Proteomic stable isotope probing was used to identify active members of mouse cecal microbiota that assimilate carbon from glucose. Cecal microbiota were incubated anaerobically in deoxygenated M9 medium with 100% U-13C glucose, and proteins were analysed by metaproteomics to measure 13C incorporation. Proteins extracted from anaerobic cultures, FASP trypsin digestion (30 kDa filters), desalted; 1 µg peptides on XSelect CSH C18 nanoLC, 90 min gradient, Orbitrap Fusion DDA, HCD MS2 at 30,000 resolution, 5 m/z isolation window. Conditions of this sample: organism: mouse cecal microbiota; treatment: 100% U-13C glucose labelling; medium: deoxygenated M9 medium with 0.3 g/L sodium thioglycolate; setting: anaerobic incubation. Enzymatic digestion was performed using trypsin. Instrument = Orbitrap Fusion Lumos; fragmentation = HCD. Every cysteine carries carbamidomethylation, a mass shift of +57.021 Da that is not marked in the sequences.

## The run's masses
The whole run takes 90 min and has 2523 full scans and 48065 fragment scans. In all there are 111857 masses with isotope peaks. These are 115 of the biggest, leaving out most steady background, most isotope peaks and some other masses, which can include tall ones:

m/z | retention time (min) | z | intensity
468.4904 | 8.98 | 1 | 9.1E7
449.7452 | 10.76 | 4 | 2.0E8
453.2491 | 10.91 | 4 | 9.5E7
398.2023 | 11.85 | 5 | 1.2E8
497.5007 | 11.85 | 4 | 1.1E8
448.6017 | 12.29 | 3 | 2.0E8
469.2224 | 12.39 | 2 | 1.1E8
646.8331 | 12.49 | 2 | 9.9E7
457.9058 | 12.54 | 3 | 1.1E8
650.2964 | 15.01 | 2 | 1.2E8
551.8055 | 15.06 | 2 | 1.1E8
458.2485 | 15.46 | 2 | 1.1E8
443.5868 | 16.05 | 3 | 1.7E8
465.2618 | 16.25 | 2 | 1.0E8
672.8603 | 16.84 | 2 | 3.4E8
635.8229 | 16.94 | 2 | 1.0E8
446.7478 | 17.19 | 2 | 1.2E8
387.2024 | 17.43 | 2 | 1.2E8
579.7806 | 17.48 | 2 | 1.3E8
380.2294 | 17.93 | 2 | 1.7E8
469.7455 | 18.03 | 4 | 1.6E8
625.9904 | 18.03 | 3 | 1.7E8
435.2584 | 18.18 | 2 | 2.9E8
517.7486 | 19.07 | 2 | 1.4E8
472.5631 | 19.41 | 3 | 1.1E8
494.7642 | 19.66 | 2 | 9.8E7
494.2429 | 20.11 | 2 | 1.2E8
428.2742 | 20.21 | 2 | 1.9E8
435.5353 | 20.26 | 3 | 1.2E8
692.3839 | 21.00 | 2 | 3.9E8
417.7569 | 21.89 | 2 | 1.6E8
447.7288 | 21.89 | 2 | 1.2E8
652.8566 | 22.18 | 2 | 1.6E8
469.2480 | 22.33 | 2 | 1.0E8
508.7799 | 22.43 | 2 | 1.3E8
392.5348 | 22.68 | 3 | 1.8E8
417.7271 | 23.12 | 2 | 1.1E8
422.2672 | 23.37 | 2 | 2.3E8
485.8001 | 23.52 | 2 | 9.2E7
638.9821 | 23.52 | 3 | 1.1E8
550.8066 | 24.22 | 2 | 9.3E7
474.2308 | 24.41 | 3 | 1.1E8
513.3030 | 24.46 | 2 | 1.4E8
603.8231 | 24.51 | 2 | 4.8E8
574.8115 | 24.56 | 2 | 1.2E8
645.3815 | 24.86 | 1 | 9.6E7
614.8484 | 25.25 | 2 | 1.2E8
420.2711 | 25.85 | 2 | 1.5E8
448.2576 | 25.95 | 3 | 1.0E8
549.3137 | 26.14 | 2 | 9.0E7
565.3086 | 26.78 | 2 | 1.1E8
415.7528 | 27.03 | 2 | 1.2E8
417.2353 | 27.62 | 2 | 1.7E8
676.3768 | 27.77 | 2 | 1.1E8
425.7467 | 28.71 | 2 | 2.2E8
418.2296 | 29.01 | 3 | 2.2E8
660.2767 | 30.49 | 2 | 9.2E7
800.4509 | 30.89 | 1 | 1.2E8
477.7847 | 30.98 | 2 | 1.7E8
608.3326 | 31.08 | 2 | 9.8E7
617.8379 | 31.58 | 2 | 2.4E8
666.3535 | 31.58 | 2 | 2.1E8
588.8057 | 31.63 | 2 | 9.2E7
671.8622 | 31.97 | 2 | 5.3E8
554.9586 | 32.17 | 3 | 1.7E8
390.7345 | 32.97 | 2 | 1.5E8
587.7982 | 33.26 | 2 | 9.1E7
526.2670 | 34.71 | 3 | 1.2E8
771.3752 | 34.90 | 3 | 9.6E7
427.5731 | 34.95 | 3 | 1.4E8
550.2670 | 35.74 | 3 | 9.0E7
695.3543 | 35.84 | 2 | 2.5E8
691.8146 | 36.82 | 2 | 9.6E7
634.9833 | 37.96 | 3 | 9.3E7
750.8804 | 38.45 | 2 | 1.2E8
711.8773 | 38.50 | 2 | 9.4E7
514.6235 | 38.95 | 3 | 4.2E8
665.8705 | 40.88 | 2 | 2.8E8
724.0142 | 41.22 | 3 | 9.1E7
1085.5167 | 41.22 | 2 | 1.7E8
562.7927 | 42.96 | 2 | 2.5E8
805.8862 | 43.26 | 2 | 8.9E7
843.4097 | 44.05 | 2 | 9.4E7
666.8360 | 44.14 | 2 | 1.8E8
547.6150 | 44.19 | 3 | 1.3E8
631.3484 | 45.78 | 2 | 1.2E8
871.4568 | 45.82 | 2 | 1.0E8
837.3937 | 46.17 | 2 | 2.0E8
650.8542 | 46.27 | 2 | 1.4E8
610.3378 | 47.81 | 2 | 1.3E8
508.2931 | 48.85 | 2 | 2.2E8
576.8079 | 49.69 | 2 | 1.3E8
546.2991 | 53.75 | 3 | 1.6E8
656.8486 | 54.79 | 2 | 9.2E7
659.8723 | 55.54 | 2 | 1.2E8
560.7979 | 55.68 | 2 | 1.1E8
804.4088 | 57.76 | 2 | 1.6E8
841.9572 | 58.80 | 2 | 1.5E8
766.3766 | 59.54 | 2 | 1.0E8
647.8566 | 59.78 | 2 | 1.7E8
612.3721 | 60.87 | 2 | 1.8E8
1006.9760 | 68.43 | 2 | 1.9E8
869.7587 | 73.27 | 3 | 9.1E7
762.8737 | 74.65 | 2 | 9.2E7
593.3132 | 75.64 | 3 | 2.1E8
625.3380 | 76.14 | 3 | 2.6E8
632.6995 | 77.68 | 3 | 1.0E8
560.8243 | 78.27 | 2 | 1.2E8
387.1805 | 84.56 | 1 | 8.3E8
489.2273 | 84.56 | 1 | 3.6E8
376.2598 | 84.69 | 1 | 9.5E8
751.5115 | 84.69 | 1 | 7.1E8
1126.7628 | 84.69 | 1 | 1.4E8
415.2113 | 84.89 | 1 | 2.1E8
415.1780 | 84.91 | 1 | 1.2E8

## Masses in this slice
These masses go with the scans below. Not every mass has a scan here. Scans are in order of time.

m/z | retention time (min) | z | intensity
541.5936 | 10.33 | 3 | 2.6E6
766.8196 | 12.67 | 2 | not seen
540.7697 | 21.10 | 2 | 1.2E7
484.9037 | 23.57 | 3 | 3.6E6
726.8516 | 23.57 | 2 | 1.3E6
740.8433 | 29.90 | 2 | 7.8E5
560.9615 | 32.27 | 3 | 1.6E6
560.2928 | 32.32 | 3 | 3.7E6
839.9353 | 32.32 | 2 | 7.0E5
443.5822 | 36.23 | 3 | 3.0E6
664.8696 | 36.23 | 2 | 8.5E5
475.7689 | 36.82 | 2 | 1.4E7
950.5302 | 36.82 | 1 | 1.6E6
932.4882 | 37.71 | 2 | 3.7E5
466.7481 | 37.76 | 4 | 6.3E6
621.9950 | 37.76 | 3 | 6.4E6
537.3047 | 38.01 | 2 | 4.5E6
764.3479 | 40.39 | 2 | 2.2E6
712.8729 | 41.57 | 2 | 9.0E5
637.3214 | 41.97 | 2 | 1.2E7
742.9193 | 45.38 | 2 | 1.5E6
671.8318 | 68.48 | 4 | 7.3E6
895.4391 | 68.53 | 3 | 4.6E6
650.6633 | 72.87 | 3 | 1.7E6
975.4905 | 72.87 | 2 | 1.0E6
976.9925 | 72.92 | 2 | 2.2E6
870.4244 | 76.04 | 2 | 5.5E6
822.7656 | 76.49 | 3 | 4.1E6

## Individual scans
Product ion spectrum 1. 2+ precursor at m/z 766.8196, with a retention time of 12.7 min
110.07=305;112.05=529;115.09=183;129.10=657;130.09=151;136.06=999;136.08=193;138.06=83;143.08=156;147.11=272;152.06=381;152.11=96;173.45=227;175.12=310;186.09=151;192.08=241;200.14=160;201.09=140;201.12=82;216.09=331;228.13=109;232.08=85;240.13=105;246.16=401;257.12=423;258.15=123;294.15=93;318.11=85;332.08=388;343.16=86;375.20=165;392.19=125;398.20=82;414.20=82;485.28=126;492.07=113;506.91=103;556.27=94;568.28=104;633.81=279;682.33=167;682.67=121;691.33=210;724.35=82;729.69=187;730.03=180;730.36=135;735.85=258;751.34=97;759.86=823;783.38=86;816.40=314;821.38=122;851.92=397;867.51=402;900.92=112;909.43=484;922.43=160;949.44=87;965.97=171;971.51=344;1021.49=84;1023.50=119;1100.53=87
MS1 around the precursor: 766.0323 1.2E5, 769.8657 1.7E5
Ranking: no reliable match

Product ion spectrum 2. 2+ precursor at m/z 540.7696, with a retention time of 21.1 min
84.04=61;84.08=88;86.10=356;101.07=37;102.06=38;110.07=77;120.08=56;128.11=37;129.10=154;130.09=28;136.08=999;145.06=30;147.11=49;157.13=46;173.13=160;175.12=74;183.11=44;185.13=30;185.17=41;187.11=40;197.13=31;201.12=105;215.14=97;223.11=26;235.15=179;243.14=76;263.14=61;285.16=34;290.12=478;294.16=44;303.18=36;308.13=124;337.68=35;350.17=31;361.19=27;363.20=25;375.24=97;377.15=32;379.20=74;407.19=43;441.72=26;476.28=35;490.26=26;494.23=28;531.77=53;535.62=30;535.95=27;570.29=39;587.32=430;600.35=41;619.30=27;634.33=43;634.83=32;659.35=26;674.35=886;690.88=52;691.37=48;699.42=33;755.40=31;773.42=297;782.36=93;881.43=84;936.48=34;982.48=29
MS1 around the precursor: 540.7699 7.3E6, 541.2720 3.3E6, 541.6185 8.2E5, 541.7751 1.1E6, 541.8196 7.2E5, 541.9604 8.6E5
Ranking:
  GSYVSPDSLR, very high, 99%
Fragment annotation:
| m/z | ion |
|---|---|
| 86.10 | immonium L/I |
| 136.08 | immonium Y |
| 145.06 | b2 |
| 173.13 | int SL-CO |
| 175.12 | y1 |
| 183.11 | int SL-H2O |
| 187.11 | int VS |
| 201.12 | int SL |
| 235.15 | int YV-CO |
| 263.14 | int YV |
| 285.16 | y5-H2O++ |
| 290.12 | b3-H2O |
| 294.16 | y5++ |
| 308.13 | b3 |
| 337.68 | y6++ |
| 350.17 | int SYV |
| 375.24 | y3 |
| 379.20 | a4 |
| 407.19 | b4 |
| 490.26 | y4 |
| 494.23 | b5 |
| 531.77 | p-H2O++ |
| 570.29 | y5-NH3 |
| 587.32 | y5 |
| 674.35 | y6 |
| 773.42 | y7 |
| 936.48 | y8 |

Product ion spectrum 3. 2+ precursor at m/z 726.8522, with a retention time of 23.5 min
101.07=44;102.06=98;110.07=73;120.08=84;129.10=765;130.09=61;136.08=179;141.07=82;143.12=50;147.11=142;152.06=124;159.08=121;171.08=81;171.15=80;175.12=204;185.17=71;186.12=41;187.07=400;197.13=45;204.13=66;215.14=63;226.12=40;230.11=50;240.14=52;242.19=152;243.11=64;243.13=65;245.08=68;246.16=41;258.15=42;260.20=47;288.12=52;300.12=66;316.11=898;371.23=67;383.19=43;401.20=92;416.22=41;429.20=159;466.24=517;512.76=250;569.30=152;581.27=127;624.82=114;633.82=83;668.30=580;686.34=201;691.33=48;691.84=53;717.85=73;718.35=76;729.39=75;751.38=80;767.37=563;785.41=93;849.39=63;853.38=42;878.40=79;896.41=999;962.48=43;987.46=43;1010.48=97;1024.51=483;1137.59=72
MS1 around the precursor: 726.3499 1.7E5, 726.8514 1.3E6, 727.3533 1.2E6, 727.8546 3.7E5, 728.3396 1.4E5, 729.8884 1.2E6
Ranking:
  ADELKEVSDGYAR, very high, 99%
Fragment annotation:
| m/z | ion |
|---|---|
| 102.06 | immonium E |
| 136.08 | immonium Y |
| 159.08 | a2 |
| 175.12 | y1 |
| 187.07 | b2 |
| 215.14 | int EL-CO |
| 240.14 | int KE-H2O |
| 242.19 | int LK |
| 243.13 | int EL |
| 245.08 | int DE |
| 246.16 | y2 |
| 258.15 | int KE |
| 288.12 | a3 |
| 316.11 | b3 |
| 371.23 | int ELK |
| 401.20 | a4 |
| 429.20 | b4 |
| 466.24 | y4 |
| 512.76 | y9++ |
| 569.30 | y10++ |
| 581.27 | y5 |
| 624.82 | y11-H2O++ |
| 633.82 | y11++ |
| 668.30 | y6 |
| 686.34 | b6 |
| 691.33 | y12++ |
| 691.84 | y12++ isotope |
| 717.85 | p-H2O++ |
| 718.35 | p-H2O++ isotope |
| 767.37 | y7 |
| 785.41 | b7 |
| 878.40 | y8-H2O |
| 896.41 | y8 |
| 987.46 | b9 |
| 1024.51 | y9 |
| 1137.59 | y10 |

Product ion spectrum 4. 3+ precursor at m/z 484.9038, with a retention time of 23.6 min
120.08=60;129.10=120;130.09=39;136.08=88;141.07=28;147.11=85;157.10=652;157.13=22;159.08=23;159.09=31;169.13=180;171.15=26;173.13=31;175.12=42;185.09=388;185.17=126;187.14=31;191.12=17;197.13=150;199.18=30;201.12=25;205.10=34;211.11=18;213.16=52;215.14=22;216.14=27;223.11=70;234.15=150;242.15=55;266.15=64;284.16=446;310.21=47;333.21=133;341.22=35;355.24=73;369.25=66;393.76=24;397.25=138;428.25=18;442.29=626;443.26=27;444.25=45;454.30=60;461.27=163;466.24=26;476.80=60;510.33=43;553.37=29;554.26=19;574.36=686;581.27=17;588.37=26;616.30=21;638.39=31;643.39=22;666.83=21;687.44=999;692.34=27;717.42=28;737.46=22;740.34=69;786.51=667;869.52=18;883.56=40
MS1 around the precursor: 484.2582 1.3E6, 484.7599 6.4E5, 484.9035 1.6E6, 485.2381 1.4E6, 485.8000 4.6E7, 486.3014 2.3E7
Same neutral mass as scan 3, in a different charge state and at about the same time. Shared peaks include scan 3's y1, y4 and y5.
Ranking:
  ADELKEVSDGYAR, high, 90%
Fragment annotation:
| m/z | ion |
|---|---|
| 136.08 | immonium Y |
| 159.08 | a2 |
| 175.12 | y1 |
| 466.24 | y4 |
| 581.27 | y5 |
Another precursor seems to contribute: SPVILQVSK/2 at m/z 485.80, with y1 147.11, b2 185.09, y2 234.15, b3 284.16, y3 333.21, b4 397.25, y4 461.27, b5 510.33, y5 574.36, b6 638.39, y6 687.44, b7 737.46, y7 786.51, y8 883.56

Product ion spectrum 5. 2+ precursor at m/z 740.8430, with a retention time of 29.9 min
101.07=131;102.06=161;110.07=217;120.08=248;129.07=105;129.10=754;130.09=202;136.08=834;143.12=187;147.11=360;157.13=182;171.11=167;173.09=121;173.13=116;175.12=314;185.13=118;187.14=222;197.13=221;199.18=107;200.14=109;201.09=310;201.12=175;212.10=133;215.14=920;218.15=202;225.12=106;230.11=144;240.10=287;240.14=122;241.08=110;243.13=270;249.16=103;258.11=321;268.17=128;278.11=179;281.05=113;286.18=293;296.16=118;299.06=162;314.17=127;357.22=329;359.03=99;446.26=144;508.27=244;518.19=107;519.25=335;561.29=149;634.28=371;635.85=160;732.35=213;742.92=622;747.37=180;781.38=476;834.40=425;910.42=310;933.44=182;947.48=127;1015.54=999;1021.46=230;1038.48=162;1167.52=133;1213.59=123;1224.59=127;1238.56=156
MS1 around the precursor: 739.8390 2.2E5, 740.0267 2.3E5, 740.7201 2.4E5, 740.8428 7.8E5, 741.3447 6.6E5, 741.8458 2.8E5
Ranking:
  ELAENEGYEDLAK, very high, 99%
Fragment annotation:
| m/z | ion |
|---|---|
| 102.06 | a1 |
| 129.10 | y1-H2O |
| 130.09 | y1-NH3 |
| 136.08 | immonium Y |
| 147.11 | y1 |
| 200.14 | y2-H2O |
| 201.12 | y2-NH3 |
| 215.14 | a2 |
| 218.15 | y2 |
| 225.12 | b2-H2O |
| 243.13 | b2 |
| 286.18 | a3 |
| 296.16 | b3-H2O |
| 314.17 | b3 |
| 446.26 | y4 |
| 1021.46 | y9-NH3 |
| 1038.48 | y9 |
| 1167.52 | y10 |
| 1238.56 | y11 |

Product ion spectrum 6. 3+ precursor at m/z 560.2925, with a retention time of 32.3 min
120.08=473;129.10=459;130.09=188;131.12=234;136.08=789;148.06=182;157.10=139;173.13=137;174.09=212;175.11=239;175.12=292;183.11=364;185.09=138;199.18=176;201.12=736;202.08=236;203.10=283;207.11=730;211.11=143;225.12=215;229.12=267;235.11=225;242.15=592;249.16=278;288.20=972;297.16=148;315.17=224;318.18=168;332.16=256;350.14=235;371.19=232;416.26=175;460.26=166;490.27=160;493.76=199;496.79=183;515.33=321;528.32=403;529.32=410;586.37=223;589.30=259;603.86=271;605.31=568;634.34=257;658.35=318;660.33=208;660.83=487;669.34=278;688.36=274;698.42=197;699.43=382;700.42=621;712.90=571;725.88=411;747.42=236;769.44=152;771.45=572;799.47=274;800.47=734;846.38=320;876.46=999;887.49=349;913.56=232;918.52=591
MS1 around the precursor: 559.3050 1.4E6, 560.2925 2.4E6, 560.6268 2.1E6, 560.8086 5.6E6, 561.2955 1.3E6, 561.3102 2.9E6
Ranking:
  EVIQTEYKVEGDLR, very high, 99%
Fragment annotation:
| m/z | ion |
|---|---|
| 136.08 | immonium Y |
| 175.12 | y1 |
| 201.12 | a2 |
| 211.11 | b2-H2O |
| 229.12 | b2 |
| 288.20 | y2 |
| 460.26 | y4 |
| 490.27 | y8++ |
| 589.30 | y5 |
| 605.31 | y10++ |
| 660.33 | y11-H2O++ |
| 660.83 | y11-NH3++ |
| 669.34 | y11++ |
| 688.36 | y6 |
| 725.88 | y12++ |

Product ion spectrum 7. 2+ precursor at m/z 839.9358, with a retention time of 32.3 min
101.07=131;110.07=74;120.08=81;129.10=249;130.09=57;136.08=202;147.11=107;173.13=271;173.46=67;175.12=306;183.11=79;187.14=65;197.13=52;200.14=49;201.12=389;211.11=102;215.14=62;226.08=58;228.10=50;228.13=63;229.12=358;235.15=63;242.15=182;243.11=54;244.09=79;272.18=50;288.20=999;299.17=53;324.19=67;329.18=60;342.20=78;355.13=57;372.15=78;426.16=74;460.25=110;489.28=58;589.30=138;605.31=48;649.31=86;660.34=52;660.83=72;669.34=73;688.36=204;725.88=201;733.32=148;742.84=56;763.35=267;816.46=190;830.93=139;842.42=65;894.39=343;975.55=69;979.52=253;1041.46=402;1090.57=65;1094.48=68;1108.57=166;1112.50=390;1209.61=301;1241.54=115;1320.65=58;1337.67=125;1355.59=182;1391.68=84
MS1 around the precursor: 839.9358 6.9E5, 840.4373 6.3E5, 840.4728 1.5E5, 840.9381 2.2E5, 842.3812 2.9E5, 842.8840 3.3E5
The same neutral mass as scan 6, at another charge and at about the same time. Shared peaks include that scan's y1, y2, y4, y5, y6, y10++, y11++ and y12++.
Ranking:
  EVIQTEYKVEGDLR, very high, 99%
Fragment annotation:
| m/z | ion |
|---|---|
| 101.07 | immonium Q |
| 136.08 | immonium Y |
| 175.12 | y1 |
| 201.12 | a2 |
| 211.11 | b2-H2O |
| 229.12 | b2 |
| 242.15 | int IQ |
| 288.20 | y2 |
| 324.19 | b3-H2O |
| 342.20 | b3 |
| 460.25 | y4 |
| 589.30 | y5 |
| 605.31 | y10++ |
| 660.34 | y11-H2O++ |
| 660.83 | y11-NH3++ |
| 669.34 | y11++ |
| 688.36 | y6 |
| 725.88 | y12++ |
| 816.46 | y7 |
| 830.93 | p-H2O++ |
| 979.52 | y8 |
| 1090.57 | b9 |
| 1108.57 | y9 |
| 1209.61 | y10 |
| 1320.65 | y11-NH3 |
| 1337.67 | y11 |
| 1391.68 | b12 |

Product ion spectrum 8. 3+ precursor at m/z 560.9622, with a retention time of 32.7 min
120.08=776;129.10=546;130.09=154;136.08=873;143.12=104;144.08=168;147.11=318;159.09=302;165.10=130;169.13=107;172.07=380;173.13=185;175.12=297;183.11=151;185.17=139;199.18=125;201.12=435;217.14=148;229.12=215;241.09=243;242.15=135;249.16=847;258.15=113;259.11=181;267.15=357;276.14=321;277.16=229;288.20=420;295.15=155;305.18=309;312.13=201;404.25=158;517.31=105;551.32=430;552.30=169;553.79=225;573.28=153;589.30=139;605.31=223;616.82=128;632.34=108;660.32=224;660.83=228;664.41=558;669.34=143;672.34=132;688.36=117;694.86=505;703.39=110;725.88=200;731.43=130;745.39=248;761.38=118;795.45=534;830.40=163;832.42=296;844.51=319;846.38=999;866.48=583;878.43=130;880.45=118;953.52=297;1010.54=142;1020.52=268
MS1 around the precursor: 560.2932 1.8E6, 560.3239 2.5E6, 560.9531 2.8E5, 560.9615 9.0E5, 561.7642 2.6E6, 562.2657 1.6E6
Ranking:
  EVIQTEYKVEGDLR via the M+2 peak, high, 90%
Fragment annotation:
| m/z | ion |
|---|---|
| 136.08 | immonium Y |
| 175.12 | y1 |
| 201.12 | a2 |
| 229.12 | b2 |
| 288.20 | y2 |
| 589.30 | y5 |
| 605.31 | y10++ |
| 660.83 | y11-NH3++ |
| 669.34 | y11++ |
| 688.36 | y6 |
| 725.88 | y12++ |

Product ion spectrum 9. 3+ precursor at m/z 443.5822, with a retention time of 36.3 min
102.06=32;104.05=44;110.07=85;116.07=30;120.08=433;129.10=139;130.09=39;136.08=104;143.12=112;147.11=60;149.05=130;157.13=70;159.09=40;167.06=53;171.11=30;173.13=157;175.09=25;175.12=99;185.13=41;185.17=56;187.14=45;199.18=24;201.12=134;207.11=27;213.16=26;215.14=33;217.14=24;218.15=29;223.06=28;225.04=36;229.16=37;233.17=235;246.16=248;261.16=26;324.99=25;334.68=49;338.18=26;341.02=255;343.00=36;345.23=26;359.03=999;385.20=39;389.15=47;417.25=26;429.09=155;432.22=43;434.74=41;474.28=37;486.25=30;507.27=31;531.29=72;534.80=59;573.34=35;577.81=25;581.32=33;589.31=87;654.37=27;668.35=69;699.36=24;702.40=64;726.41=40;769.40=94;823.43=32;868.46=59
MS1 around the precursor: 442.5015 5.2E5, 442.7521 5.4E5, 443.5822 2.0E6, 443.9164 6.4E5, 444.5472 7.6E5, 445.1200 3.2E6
Ranking:
  FISIVTHVADAR, very high, 99%
Fragment annotation:
| m/z | ion |
|---|---|
| 110.07 | immonium H |
| 120.08 | immonium F |
| 175.12 | y1 |
| 233.17 | a2 |
| 246.16 | y2 |
| 261.16 | b2 |
| 334.68 | y6++ |
| 338.18 | int VTH |
| 385.20 | y7++ |
| 432.22 | y4 |
| 434.74 | y8++ |
| 531.29 | y5 |
| 534.80 | y10++ |
| 577.81 | b11++ |
| 668.35 | y6 |
| 769.40 | y7 |
| 868.46 | y8 |

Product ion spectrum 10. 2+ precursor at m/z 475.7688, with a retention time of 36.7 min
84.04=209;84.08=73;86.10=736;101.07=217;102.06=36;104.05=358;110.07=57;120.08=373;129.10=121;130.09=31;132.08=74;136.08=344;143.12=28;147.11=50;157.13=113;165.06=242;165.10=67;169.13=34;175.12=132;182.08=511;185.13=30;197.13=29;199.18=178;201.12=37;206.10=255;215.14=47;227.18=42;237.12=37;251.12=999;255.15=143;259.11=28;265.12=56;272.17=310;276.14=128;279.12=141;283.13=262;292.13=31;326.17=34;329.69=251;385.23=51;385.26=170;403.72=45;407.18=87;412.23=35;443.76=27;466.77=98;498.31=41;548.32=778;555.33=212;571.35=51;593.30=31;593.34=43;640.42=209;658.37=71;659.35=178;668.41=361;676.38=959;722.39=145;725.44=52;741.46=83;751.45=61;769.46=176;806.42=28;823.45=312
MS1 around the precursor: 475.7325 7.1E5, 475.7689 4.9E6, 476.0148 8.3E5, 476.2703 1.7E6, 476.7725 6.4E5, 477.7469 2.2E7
Ranking:
  RVEIGLTY, high, 95%
Fragment annotation:
| m/z | ion |
|---|---|
| 84.04 | immonium E-H2O |
| 86.10 | immonium L/I |
| 102.06 | immonium E |
| 136.08 | immonium Y |
| 182.08 | y1 |
| 265.12 | y2-H2O |
| 283.13 | y2 |
| 385.23 | b7++ |
| 466.77 | p-H2O++ |
| 498.31 | b4 |
| 555.33 | b5 |
| 640.42 | a6 |
| 668.41 | b6 |
| 741.46 | a7 |
| 751.45 | b7-H2O |
| 769.46 | b7 |

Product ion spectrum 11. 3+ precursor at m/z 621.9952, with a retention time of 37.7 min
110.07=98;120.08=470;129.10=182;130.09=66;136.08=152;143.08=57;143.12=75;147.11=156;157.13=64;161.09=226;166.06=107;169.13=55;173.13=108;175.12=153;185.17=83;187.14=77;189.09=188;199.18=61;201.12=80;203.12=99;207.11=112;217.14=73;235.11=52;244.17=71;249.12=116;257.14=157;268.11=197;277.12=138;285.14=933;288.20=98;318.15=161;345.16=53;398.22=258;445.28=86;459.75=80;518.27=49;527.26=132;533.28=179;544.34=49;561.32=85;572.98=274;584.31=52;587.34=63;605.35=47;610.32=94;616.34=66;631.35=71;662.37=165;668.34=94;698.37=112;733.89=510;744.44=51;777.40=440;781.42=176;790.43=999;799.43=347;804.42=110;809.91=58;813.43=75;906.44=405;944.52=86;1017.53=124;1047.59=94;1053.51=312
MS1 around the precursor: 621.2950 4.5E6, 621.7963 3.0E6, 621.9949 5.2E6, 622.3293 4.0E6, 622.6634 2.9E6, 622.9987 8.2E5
Ranking:
  FHLALDRPDPAADAAGVK, very high, 99%
Fragment annotation:
| m/z | ion |
|---|---|
| 110.07 | immonium H |
| 120.08 | immonium F |
| 129.10 | y1-H2O |
| 130.09 | y1-NH3 |
| 143.08 | int AA |
| 147.11 | y1 |
| 257.14 | a2 |
| 285.14 | b2 |
| 398.22 | b3 |
| 445.28 | y5 |
| 533.28 | b9++ |
| 572.98 | y17+++ |
| 584.31 | y12++ |
| 698.37 | y14++ |
| 733.89 | y15++ |
| 781.42 | y9-H2O |
| 790.43 | y16++ |
| 799.43 | y9 |
| 809.91 | b16++ |

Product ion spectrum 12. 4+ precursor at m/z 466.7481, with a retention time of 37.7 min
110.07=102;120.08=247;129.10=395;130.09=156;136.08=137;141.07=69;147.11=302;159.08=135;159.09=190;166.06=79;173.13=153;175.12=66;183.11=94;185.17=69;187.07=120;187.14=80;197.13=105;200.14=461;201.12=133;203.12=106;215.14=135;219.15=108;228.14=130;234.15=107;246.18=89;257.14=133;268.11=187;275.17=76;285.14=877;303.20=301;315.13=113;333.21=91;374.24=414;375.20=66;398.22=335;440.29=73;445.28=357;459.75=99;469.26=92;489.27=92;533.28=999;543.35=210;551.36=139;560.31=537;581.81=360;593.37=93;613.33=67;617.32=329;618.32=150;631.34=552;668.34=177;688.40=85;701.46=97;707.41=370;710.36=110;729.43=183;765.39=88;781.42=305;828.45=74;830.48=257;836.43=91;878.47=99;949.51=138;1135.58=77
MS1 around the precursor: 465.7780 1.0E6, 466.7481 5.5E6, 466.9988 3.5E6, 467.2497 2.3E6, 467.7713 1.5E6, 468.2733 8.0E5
Same neutral mass as scan 11, at another charge and at about the same time. Shared peaks include that scan's b2, b3, b9++, y1 and y5.
Ranking:
  FHLALDRPDPAADAAGVK, very high, 99%
Fragment annotation:
| m/z | ion |
|---|---|
| 110.07 | immonium H |
| 120.08 | immonium F |
| 129.10 | y1-H2O |
| 130.09 | y1-NH3 |
| 147.11 | y1 |
| 159.08 | int AD-CO |
| 187.07 | int AD |
| 228.14 | int AGV |
| 246.18 | y2 |
| 257.14 | a2 |
| 285.14 | b2 |
| 303.20 | y3 |
| 315.13 | int DAAG |
| 374.24 | y4 |
| 398.22 | b3 |
| 445.28 | y5 |
| 469.26 | b4 |
| 533.28 | b9++ |
| 560.31 | y6 |
| 581.81 | b10++ |
| 613.33 | y7-H2O |
| 617.32 | b11++ |
| 631.34 | y7 |
| 710.36 | b13++ |
| 781.42 | y9-H2O |
Another precursor seems to contribute: VTWPIVSK/2 at m/z 465.28, with b2 201.12, y2 234.15, y3 333.21, y5 543.35, y6 729.43, y7 830.48

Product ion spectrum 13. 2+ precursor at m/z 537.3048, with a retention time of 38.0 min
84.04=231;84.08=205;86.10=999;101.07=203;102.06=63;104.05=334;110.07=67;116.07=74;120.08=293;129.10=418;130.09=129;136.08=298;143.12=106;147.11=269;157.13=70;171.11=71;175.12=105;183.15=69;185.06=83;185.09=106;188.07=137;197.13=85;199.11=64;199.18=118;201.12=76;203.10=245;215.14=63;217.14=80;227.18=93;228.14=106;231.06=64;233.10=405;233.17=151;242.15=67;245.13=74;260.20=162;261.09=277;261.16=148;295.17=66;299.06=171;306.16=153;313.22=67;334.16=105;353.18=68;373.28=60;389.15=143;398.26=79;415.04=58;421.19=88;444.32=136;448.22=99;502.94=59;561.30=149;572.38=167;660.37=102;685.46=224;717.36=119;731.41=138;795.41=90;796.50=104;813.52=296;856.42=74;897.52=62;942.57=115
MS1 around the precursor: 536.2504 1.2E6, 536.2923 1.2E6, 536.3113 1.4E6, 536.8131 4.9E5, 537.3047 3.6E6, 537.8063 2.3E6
Ranking:
  MEQLQAIIK, very high, 99%
Fragment annotation:
| m/z | ion |
|---|---|
| 84.04 | immonium E-H2O |
| 84.08 | immonium K-NH3 |
| 86.10 | immonium L/I |
| 101.07 | immonium Q |
| 102.06 | immonium E |
| 104.05 | immonium M |
| 129.10 | y1-H2O |
| 130.09 | y1-NH3 |
| 147.11 | y1 |
| 233.10 | a2 |
| 260.20 | y2 |
| 261.09 | b2 |
| 373.28 | y3 |
| 389.15 | b3 |
| 444.32 | y4 |
| 572.38 | y5 |
| 685.46 | y6 |
| 796.50 | y7-NH3 |
| 813.52 | y7 |
| 942.57 | y8 |

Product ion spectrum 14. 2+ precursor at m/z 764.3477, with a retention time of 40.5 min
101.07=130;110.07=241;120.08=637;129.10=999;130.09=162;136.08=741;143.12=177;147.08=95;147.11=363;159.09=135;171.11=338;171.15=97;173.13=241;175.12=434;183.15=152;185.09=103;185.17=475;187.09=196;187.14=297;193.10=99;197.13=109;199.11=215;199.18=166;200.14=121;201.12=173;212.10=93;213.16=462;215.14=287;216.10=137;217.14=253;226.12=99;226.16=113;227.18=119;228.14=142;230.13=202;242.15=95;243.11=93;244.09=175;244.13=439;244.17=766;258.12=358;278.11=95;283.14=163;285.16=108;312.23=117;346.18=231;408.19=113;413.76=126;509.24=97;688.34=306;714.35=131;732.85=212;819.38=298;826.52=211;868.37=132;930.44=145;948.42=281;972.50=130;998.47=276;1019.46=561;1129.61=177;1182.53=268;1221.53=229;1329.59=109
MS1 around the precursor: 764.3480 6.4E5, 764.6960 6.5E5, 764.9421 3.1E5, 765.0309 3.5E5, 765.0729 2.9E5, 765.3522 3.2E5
Ranking:
  TPFYAEMGGQVGDR, very high, 99%
Fragment annotation:
| m/z | ion |
|---|---|
| 101.07 | immonium Q |
| 120.08 | immonium F |
| 136.08 | immonium Y |
| 171.11 | a2 |
| 175.12 | y1 |
| 199.11 | b2 |
| 243.11 | int GGQ |
| 285.16 | int GQV |
| 346.18 | b3 |
| 408.19 | int PFY |
| 509.24 | b4 |
| 688.34 | y7 |
| 819.38 | y8 |
| 948.42 | y9 |
| 1019.46 | y10 |
| 1182.53 | y11 |
| 1221.53 | b12-NH3 |
| 1329.59 | y12 |

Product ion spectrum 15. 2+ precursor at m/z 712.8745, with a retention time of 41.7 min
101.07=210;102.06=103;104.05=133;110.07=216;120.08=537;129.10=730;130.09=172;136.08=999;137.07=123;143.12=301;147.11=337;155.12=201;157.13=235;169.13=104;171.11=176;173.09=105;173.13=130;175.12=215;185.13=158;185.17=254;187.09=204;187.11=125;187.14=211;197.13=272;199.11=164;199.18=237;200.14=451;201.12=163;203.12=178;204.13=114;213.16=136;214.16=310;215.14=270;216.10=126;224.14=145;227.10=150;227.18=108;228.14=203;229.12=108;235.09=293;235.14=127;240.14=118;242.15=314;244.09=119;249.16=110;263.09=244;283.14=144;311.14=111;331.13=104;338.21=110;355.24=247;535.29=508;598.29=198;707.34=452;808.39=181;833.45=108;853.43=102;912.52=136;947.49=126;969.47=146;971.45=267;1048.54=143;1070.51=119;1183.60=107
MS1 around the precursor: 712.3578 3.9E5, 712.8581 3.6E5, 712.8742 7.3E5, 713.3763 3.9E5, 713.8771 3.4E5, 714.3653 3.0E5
Ranking:
  QLLVYTPYQDGK, very high, 99%
Fragment annotation:
| m/z | ion |
|---|---|
| 101.07 | a1 |
| 129.10 | y1-H2O |
| 130.09 | y1-NH3 |
| 136.08 | immonium Y |
| 147.11 | y1 |
| 187.11 | y2-NH3 |
| 204.13 | y2 |
| 214.16 | a2 |
| 224.14 | b2-H2O |
| 242.15 | b2 |
| 338.21 | b3-NH3 |
| 355.24 | b3 |
| 707.34 | y6 |
| 808.39 | y7 |
| 971.45 | y8 |
| 1070.51 | y9 |
| 1183.60 | y10 |
Another precursor seems to contribute: MMLTNANIPYGAK/2 at m/z 712.36, with b2 263.09, y5 535.29, y8 833.45, y9 947.49, y10 1048.54

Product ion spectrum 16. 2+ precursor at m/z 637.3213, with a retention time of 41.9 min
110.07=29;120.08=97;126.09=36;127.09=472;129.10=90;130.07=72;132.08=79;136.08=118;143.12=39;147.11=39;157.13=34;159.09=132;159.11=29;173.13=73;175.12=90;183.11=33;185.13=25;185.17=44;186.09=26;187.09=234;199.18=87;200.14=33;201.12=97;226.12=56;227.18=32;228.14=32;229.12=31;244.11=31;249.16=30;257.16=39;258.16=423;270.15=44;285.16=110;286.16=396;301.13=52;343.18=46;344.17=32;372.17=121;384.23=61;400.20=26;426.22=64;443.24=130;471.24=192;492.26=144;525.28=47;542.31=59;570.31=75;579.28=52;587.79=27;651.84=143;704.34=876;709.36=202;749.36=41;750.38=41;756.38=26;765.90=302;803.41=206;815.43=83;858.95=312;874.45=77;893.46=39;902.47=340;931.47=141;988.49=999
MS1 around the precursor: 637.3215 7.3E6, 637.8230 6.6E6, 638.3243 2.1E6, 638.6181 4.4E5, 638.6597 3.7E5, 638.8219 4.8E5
Ranking:
  VWGGAVPDSVMR, very high, 99%
Fragment annotation:
| m/z | ion |
|---|---|
| 159.09 | immonium W |
| 175.12 | y1 |
| 186.09 | int GGA |
| 228.14 | int GAV |
| 244.11 | int WG |
| 258.16 | a2 |
| 285.16 | int GGAV |
| 286.16 | b2 |
| 301.13 | int WGG |
| 343.18 | b3 |
| 372.17 | int WGGA |
| 400.20 | b4 |
| 443.24 | a5 |
| 471.24 | b5 |
| 492.26 | y4 |
| 542.31 | a6 |
| 570.31 | b6 |
| 579.28 | y11-NH3++ |
| 587.79 | y11++ |
| 704.34 | y6 |
| 803.41 | y7 |
| 874.45 | y8 |
| 931.47 | y9 |
| 988.49 | y10 |

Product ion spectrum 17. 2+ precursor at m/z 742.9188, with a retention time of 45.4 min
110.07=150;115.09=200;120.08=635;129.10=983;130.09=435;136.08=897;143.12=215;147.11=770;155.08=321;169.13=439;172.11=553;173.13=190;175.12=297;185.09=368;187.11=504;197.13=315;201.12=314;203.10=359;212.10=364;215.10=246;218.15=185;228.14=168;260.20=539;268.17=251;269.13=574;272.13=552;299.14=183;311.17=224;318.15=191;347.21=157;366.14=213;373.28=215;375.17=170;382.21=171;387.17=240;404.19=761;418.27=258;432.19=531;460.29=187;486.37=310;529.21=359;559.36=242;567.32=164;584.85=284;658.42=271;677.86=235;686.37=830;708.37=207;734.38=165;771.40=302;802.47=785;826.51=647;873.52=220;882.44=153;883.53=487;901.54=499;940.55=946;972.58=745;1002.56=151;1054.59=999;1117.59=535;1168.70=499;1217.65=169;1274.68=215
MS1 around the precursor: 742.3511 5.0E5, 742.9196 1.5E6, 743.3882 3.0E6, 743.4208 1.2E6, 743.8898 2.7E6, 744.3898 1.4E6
Ranking:
  TTNPVAVGDIVTVAK, very high, 99%
Fragment annotation:
| m/z | ion |
|---|---|
| 129.10 | y1-H2O |
| 130.09 | y1-NH3 |
| 147.11 | y1 |
| 185.09 | b2-H2O |
| 201.12 | y2-NH3 |
| 203.10 | b2 |
| 218.15 | y2 |
| 228.14 | int AVG |
| 268.17 | int PVA |
| 272.13 | int VGD |
| 299.14 | b3-H2O |
| 311.17 | int NPV |
| 382.21 | int NPVA |
| 418.27 | y4 |
| 584.85 | y12++ |
| 802.47 | y8 |
| 883.53 | y9-H2O |
| 901.54 | y9 |
| 972.58 | y10 |
| 1168.70 | y12 |
Another precursor seems to contribute: GGPGYNGGPAGDLLLK/2 at m/z 743.39, with b3 212.10, y2 260.20, b4 269.13, y3 373.28, b5 432.19, y4 486.37, y6 658.42, y8 826.51, y10 940.55, y11 1054.59, y12 1217.65, y13 1274.68

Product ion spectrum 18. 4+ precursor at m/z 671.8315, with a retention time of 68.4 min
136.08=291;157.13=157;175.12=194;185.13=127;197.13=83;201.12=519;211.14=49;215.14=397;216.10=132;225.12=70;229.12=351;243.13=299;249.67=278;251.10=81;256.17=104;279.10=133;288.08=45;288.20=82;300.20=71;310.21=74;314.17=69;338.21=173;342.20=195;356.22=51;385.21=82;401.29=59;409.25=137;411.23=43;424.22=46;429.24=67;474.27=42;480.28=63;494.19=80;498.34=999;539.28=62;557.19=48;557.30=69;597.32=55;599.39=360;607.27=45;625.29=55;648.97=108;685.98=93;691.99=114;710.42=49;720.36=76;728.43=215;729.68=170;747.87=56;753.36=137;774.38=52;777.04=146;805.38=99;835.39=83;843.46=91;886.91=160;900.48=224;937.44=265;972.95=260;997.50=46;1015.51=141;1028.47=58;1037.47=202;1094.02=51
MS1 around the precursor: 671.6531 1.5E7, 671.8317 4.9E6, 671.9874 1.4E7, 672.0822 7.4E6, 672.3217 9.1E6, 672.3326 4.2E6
Ranking:
  ELIAALEATYDDADKKYGQDALDR, very high, 99%
Fragment annotation:
| m/z | ion |
|---|---|
| 136.08 | immonium Y |
| 157.13 | int IA-CO |
| 175.12 | y1 |
| 185.13 | int IA |
| 215.14 | a2 |
| 225.12 | b2-H2O |
| 243.13 | b2 |
| 251.10 | int YD-CO |
| 256.17 | int IAA |
| 279.10 | int YD |
| 314.17 | int ALE |
| 338.21 | b3-H2O |
| 356.22 | b3 |
| 385.21 | int AALE |
| 409.25 | b4-H2O |
| 474.27 | y4 |
| 480.28 | b5-H2O |
| 597.32 | y10++ |
| 625.29 | y16+++ |
| 648.97 | y17+++ |
| 691.99 | y18+++ |
| 729.68 | y19+++ |
| 747.87 | y13++ |
| 753.36 | y20+++ |
| 774.38 | y7 |
| 777.04 | y21+++ |
| 805.38 | y14++ |
| 886.91 | y15++ |
| 937.44 | y8 |
| 972.95 | y17++ |
| 1028.47 | y18-H2O++ |
| 1037.47 | y18++ |
| 1094.02 | y19++ |
Another precursor seems to contribute: DLLSQYDYDGDETPIIR/3 at m/z 671.65, with b2 229.12, y2 288.20, b3 342.20, y3 401.29, b4 429.24, y4 498.34, b5 557.30, y5 599.39, b6 720.36, y6 728.43, b7 835.39, y7 843.46, y8 900.48, y9 1015.51

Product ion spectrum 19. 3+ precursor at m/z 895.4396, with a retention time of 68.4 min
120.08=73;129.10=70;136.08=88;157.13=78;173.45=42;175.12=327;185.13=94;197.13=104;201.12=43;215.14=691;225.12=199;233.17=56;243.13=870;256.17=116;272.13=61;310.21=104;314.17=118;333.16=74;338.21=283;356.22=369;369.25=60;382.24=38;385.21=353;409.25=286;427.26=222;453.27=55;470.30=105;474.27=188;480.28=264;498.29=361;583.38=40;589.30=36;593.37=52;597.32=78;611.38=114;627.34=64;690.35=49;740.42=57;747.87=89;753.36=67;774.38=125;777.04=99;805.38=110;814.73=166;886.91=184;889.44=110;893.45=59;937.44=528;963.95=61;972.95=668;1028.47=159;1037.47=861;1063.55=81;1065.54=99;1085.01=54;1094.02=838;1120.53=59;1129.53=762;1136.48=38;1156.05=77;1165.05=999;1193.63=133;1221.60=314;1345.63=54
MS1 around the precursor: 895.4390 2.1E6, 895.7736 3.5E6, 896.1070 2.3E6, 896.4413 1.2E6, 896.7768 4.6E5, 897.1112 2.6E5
Same neutral mass as scan 18, at another charge and at about the same time. Shared peaks include that scan's y10++, y13++, y14++, y15++, y17++, y18++, y19++ and y21+++.
Ranking:
  ELIAALEATYDDADKKYGQDALDR, very high, 99%
Fragment annotation:
| m/z | ion |
|---|---|
| 136.08 | immonium Y |
| 157.13 | int IA-CO |
| 175.12 | y1 |
| 185.13 | int IA |
| 215.14 | a2 |
| 225.12 | b2-H2O |
| 243.13 | b2 |
| 256.17 | int IAA |
| 314.17 | int ALE |
| 338.21 | b3-H2O |
| 356.22 | b3 |
| 369.25 | int LIAA |
| 385.21 | int AALE |
| 409.25 | b4-H2O |
| 427.26 | b4 |
| 470.30 | a5 |
| 474.27 | y4 |
| 480.28 | b5-H2O |
| 498.29 | b5 |
| 583.38 | a6 |
| 589.30 | y5 |
| 593.37 | b6-H2O |
| 597.32 | y10++ |
| 611.38 | b6 |
| 690.35 | y12++ |
| 740.42 | b7 |
| 747.87 | y13++ |
| 774.38 | y7 |
| 777.04 | y21+++ |
| 805.38 | y14++ |
| 814.73 | y22+++ |
| 886.91 | y15++ |
| 889.44 | p-H2O+++ |
| 937.44 | y8 |
| 963.95 | y17-H2O++ |
| 972.95 | y17++ |
| 1028.47 | y18-H2O++ |
| 1037.47 | y18++ |
| 1065.54 | y9 |
| 1085.01 | y19-H2O++ |
| 1094.02 | y19++ |
| 1120.53 | y20-H2O++ |
| 1129.53 | y20++ |
| 1156.05 | y21-H2O++ |
| 1165.05 | y21++ |
| 1193.63 | y10 |
| 1221.60 | y22++ |

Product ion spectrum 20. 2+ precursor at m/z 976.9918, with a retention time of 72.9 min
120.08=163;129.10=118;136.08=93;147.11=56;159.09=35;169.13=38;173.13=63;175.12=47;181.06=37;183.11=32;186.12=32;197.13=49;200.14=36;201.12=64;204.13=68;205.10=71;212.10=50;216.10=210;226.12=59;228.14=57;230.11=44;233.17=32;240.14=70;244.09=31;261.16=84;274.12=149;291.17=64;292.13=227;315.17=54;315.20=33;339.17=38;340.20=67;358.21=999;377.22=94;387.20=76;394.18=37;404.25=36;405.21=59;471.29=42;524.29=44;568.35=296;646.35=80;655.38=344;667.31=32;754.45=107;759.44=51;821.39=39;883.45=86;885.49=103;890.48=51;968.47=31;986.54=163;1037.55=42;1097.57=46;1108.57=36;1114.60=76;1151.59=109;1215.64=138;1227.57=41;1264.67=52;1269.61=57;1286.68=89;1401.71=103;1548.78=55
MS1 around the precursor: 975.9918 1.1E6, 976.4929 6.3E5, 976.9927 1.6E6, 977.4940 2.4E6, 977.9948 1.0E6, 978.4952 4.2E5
Ranking:
  SQVDQQINFMINQLGSK via the M+3 peak, high, 90%
Fragment annotation:
| m/z | ion |
|---|---|
| 120.08 | immonium F |
| 129.10 | y1-H2O |
| 147.11 | y1 |
| 216.10 | b2 |
| 291.17 | y3 |
| 315.17 | b3 |
| 404.25 | y4 |
| 646.35 | y6 |
| 759.44 | y7 |
| 890.48 | y8 |
| 1037.55 | y9 |
| 1151.59 | y10 |
| 1264.67 | y11 |

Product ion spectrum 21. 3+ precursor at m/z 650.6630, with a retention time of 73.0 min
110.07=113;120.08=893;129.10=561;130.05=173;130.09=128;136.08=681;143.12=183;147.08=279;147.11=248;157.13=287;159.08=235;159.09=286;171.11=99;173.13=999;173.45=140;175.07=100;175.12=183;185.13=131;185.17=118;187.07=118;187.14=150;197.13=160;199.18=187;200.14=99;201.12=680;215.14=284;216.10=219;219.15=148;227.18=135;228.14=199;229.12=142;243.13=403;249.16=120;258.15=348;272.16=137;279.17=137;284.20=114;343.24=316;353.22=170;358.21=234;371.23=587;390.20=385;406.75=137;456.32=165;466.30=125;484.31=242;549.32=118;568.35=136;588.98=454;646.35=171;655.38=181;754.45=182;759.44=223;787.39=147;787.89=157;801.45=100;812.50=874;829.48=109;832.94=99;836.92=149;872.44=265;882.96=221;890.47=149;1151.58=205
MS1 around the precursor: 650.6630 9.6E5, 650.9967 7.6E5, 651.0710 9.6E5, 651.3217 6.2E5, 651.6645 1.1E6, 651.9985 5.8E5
Ranking:
  SQVDQQINFMINQLGSK, high, 90%
Fragment annotation:
| m/z | ion |
|---|---|
| 120.08 | immonium F |
| 129.10 | y1-H2O |
| 130.09 | y1-NH3 |
| 147.11 | y1 |
| 216.10 | b2 |
| 258.15 | y5-NH3++ |
| 646.35 | y6 |
| 759.44 | y7 |
| 890.47 | y8 |
| 1151.58 | y10 |

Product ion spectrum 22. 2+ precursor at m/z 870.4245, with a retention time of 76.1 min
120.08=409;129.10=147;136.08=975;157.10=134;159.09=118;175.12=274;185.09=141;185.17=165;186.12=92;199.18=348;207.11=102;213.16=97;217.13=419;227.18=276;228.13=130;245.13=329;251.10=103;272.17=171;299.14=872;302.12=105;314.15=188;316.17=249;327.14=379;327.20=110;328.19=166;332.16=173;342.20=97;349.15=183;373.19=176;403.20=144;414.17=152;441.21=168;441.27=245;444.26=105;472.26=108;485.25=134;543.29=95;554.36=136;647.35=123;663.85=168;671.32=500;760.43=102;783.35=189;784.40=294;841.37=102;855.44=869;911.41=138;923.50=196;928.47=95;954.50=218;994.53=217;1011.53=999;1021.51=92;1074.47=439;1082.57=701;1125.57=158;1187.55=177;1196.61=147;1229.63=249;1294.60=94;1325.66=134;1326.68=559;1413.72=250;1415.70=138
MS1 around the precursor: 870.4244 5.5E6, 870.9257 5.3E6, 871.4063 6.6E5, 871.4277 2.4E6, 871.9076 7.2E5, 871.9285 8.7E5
Ranking:
  YYSPFAGVAIGEYFR, very high, 99%
Fragment annotation:
| m/z | ion |
|---|---|
| 120.08 | immonium F |
| 129.10 | int GV-CO |
| 136.08 | immonium Y |
| 157.10 | int GV |
| 175.12 | y1 |
| 185.09 | int SP |
| 217.13 | int PF-CO |
| 228.13 | int AGV |
| 245.13 | int PF |
| 251.10 | int YS |
| 299.14 | a2 |
| 314.15 | int SPF-H2O |
| 316.17 | int PFA |
| 327.14 | b2 |
| 332.16 | int SPF |
| 373.19 | int PFAG |
| 403.20 | int SPFA |
| 414.17 | b3 |
| 472.26 | int PFAGV |
| 485.25 | y3 |
| 543.29 | int PFAGVA |
| 663.85 | y12++ |
| 671.32 | y5 |
| 784.40 | y6 |
| 855.44 | y7 |
| 954.50 | y8 |
| 1011.53 | y9 |
| 1082.57 | y10 |
| 1229.63 | y11 |
| 1326.68 | y12 |
| 1413.72 | y13 |

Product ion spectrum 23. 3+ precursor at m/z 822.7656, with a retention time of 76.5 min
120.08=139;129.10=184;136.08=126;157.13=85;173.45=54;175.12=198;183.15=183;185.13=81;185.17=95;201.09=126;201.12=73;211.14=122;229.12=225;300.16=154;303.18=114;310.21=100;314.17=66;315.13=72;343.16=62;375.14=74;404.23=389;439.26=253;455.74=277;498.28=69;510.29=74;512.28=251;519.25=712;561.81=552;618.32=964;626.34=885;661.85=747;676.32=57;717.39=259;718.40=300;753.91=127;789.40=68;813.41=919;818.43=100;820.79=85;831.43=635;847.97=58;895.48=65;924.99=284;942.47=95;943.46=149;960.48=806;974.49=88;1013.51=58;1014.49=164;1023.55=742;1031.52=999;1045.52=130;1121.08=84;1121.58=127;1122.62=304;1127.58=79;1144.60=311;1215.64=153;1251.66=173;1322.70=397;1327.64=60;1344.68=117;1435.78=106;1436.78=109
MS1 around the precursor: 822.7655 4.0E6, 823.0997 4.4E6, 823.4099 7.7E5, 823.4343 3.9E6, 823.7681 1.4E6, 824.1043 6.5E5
Ranking:
  RIDLEGEPIVEALAENVVDTQR, very high, 99%
Fragment annotation:
| m/z | ion |
|---|---|
| 157.13 | int AL-CO |
| 175.12 | y1 |
| 183.15 | int PI-CO |
| 185.13 | int AL |
| 201.09 | int EA |
| 201.12 | int ID-CO |
| 211.14 | int PI |
| 229.12 | int ID |
| 300.16 | int LEG |
| 303.18 | y2 |
| 310.21 | int PIV |
| 314.17 | int EAL |
| 315.13 | int AEN |
| 343.16 | int ENV |
| 404.23 | y3 |
| 439.26 | int EPIV |
| 455.74 | b8++ |
| 510.29 | int PIVEA |
| 512.28 | b9++ |
| 519.25 | y4 |
| 561.81 | b10++ |
| 618.32 | y5 |
| 626.34 | b11++ |
| 661.85 | b12++ |
| 717.39 | y6 |
| 718.40 | b13++ |
| 753.91 | b14++ |
| 813.41 | b7 |
| 818.43 | b15++ |
| 831.43 | y7 |
| 924.99 | b17++ |
| 942.47 | y8-H2O |
| 943.46 | y8-NH3 |
| 960.48 | y8 |
| 1013.51 | y9-H2O |
| 1014.49 | y9-NH3 |
| 1023.55 | b9 |
| 1031.52 | y9 |
| 1122.62 | b10 |
| 1127.58 | y10-NH3 |
| 1144.60 | y10 |
| 1215.64 | y11 |
| 1251.66 | b11 |
| 1322.70 | b12 |
| 1327.64 | y12-NH3 |
| 1344.68 | y12 |
| 1435.78 | b13 |
| 1436.78 | b13 isotope |

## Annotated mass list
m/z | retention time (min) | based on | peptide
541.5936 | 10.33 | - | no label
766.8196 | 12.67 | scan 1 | no label
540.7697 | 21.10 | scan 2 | GSYVSPDSLR
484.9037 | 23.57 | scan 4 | ADELKEVSDGYAR
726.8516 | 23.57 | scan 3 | ADELKEVSDGYAR
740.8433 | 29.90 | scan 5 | ELAENEGYEDLAK
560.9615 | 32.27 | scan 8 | EVIQTEYKVEGDLR via the M+2 peak
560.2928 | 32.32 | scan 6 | EVIQTEYKVEGDLR
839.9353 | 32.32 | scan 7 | EVIQTEYKVEGDLR
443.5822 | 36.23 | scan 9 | FISIVTHVADAR
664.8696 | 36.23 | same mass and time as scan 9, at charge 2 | FISIVTHVADAR
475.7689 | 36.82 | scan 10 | RVEIGLTY
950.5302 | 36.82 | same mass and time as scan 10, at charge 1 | RVEIGLTY
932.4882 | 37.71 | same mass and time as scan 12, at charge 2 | FHLALDRPDPAADAAGVK
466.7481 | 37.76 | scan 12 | FHLALDRPDPAADAAGVK
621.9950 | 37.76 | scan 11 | FHLALDRPDPAADAAGVK
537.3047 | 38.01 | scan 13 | MEQLQAIIK
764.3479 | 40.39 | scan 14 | TPFYAEMGGQVGDR
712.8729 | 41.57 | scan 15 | QLLVYTPYQDGK
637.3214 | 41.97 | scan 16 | VWGGAVPDSVMR
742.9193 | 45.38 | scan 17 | TTNPVAVGDIVTVAK
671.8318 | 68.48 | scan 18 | ELIAALEATYDDADKKYGQDALDR
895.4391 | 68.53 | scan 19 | ELIAALEATYDDADKKYGQDALDR
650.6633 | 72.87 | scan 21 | SQVDQQINFMINQLGSK
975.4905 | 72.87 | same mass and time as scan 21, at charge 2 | SQVDQQINFMINQLGSK
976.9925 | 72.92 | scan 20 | SQVDQQINFMINQLGSK via the M+3 peak
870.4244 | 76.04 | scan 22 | YYSPFAGVAIGEYFR
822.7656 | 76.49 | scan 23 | RIDLEGEPIVEALAENVVDTQR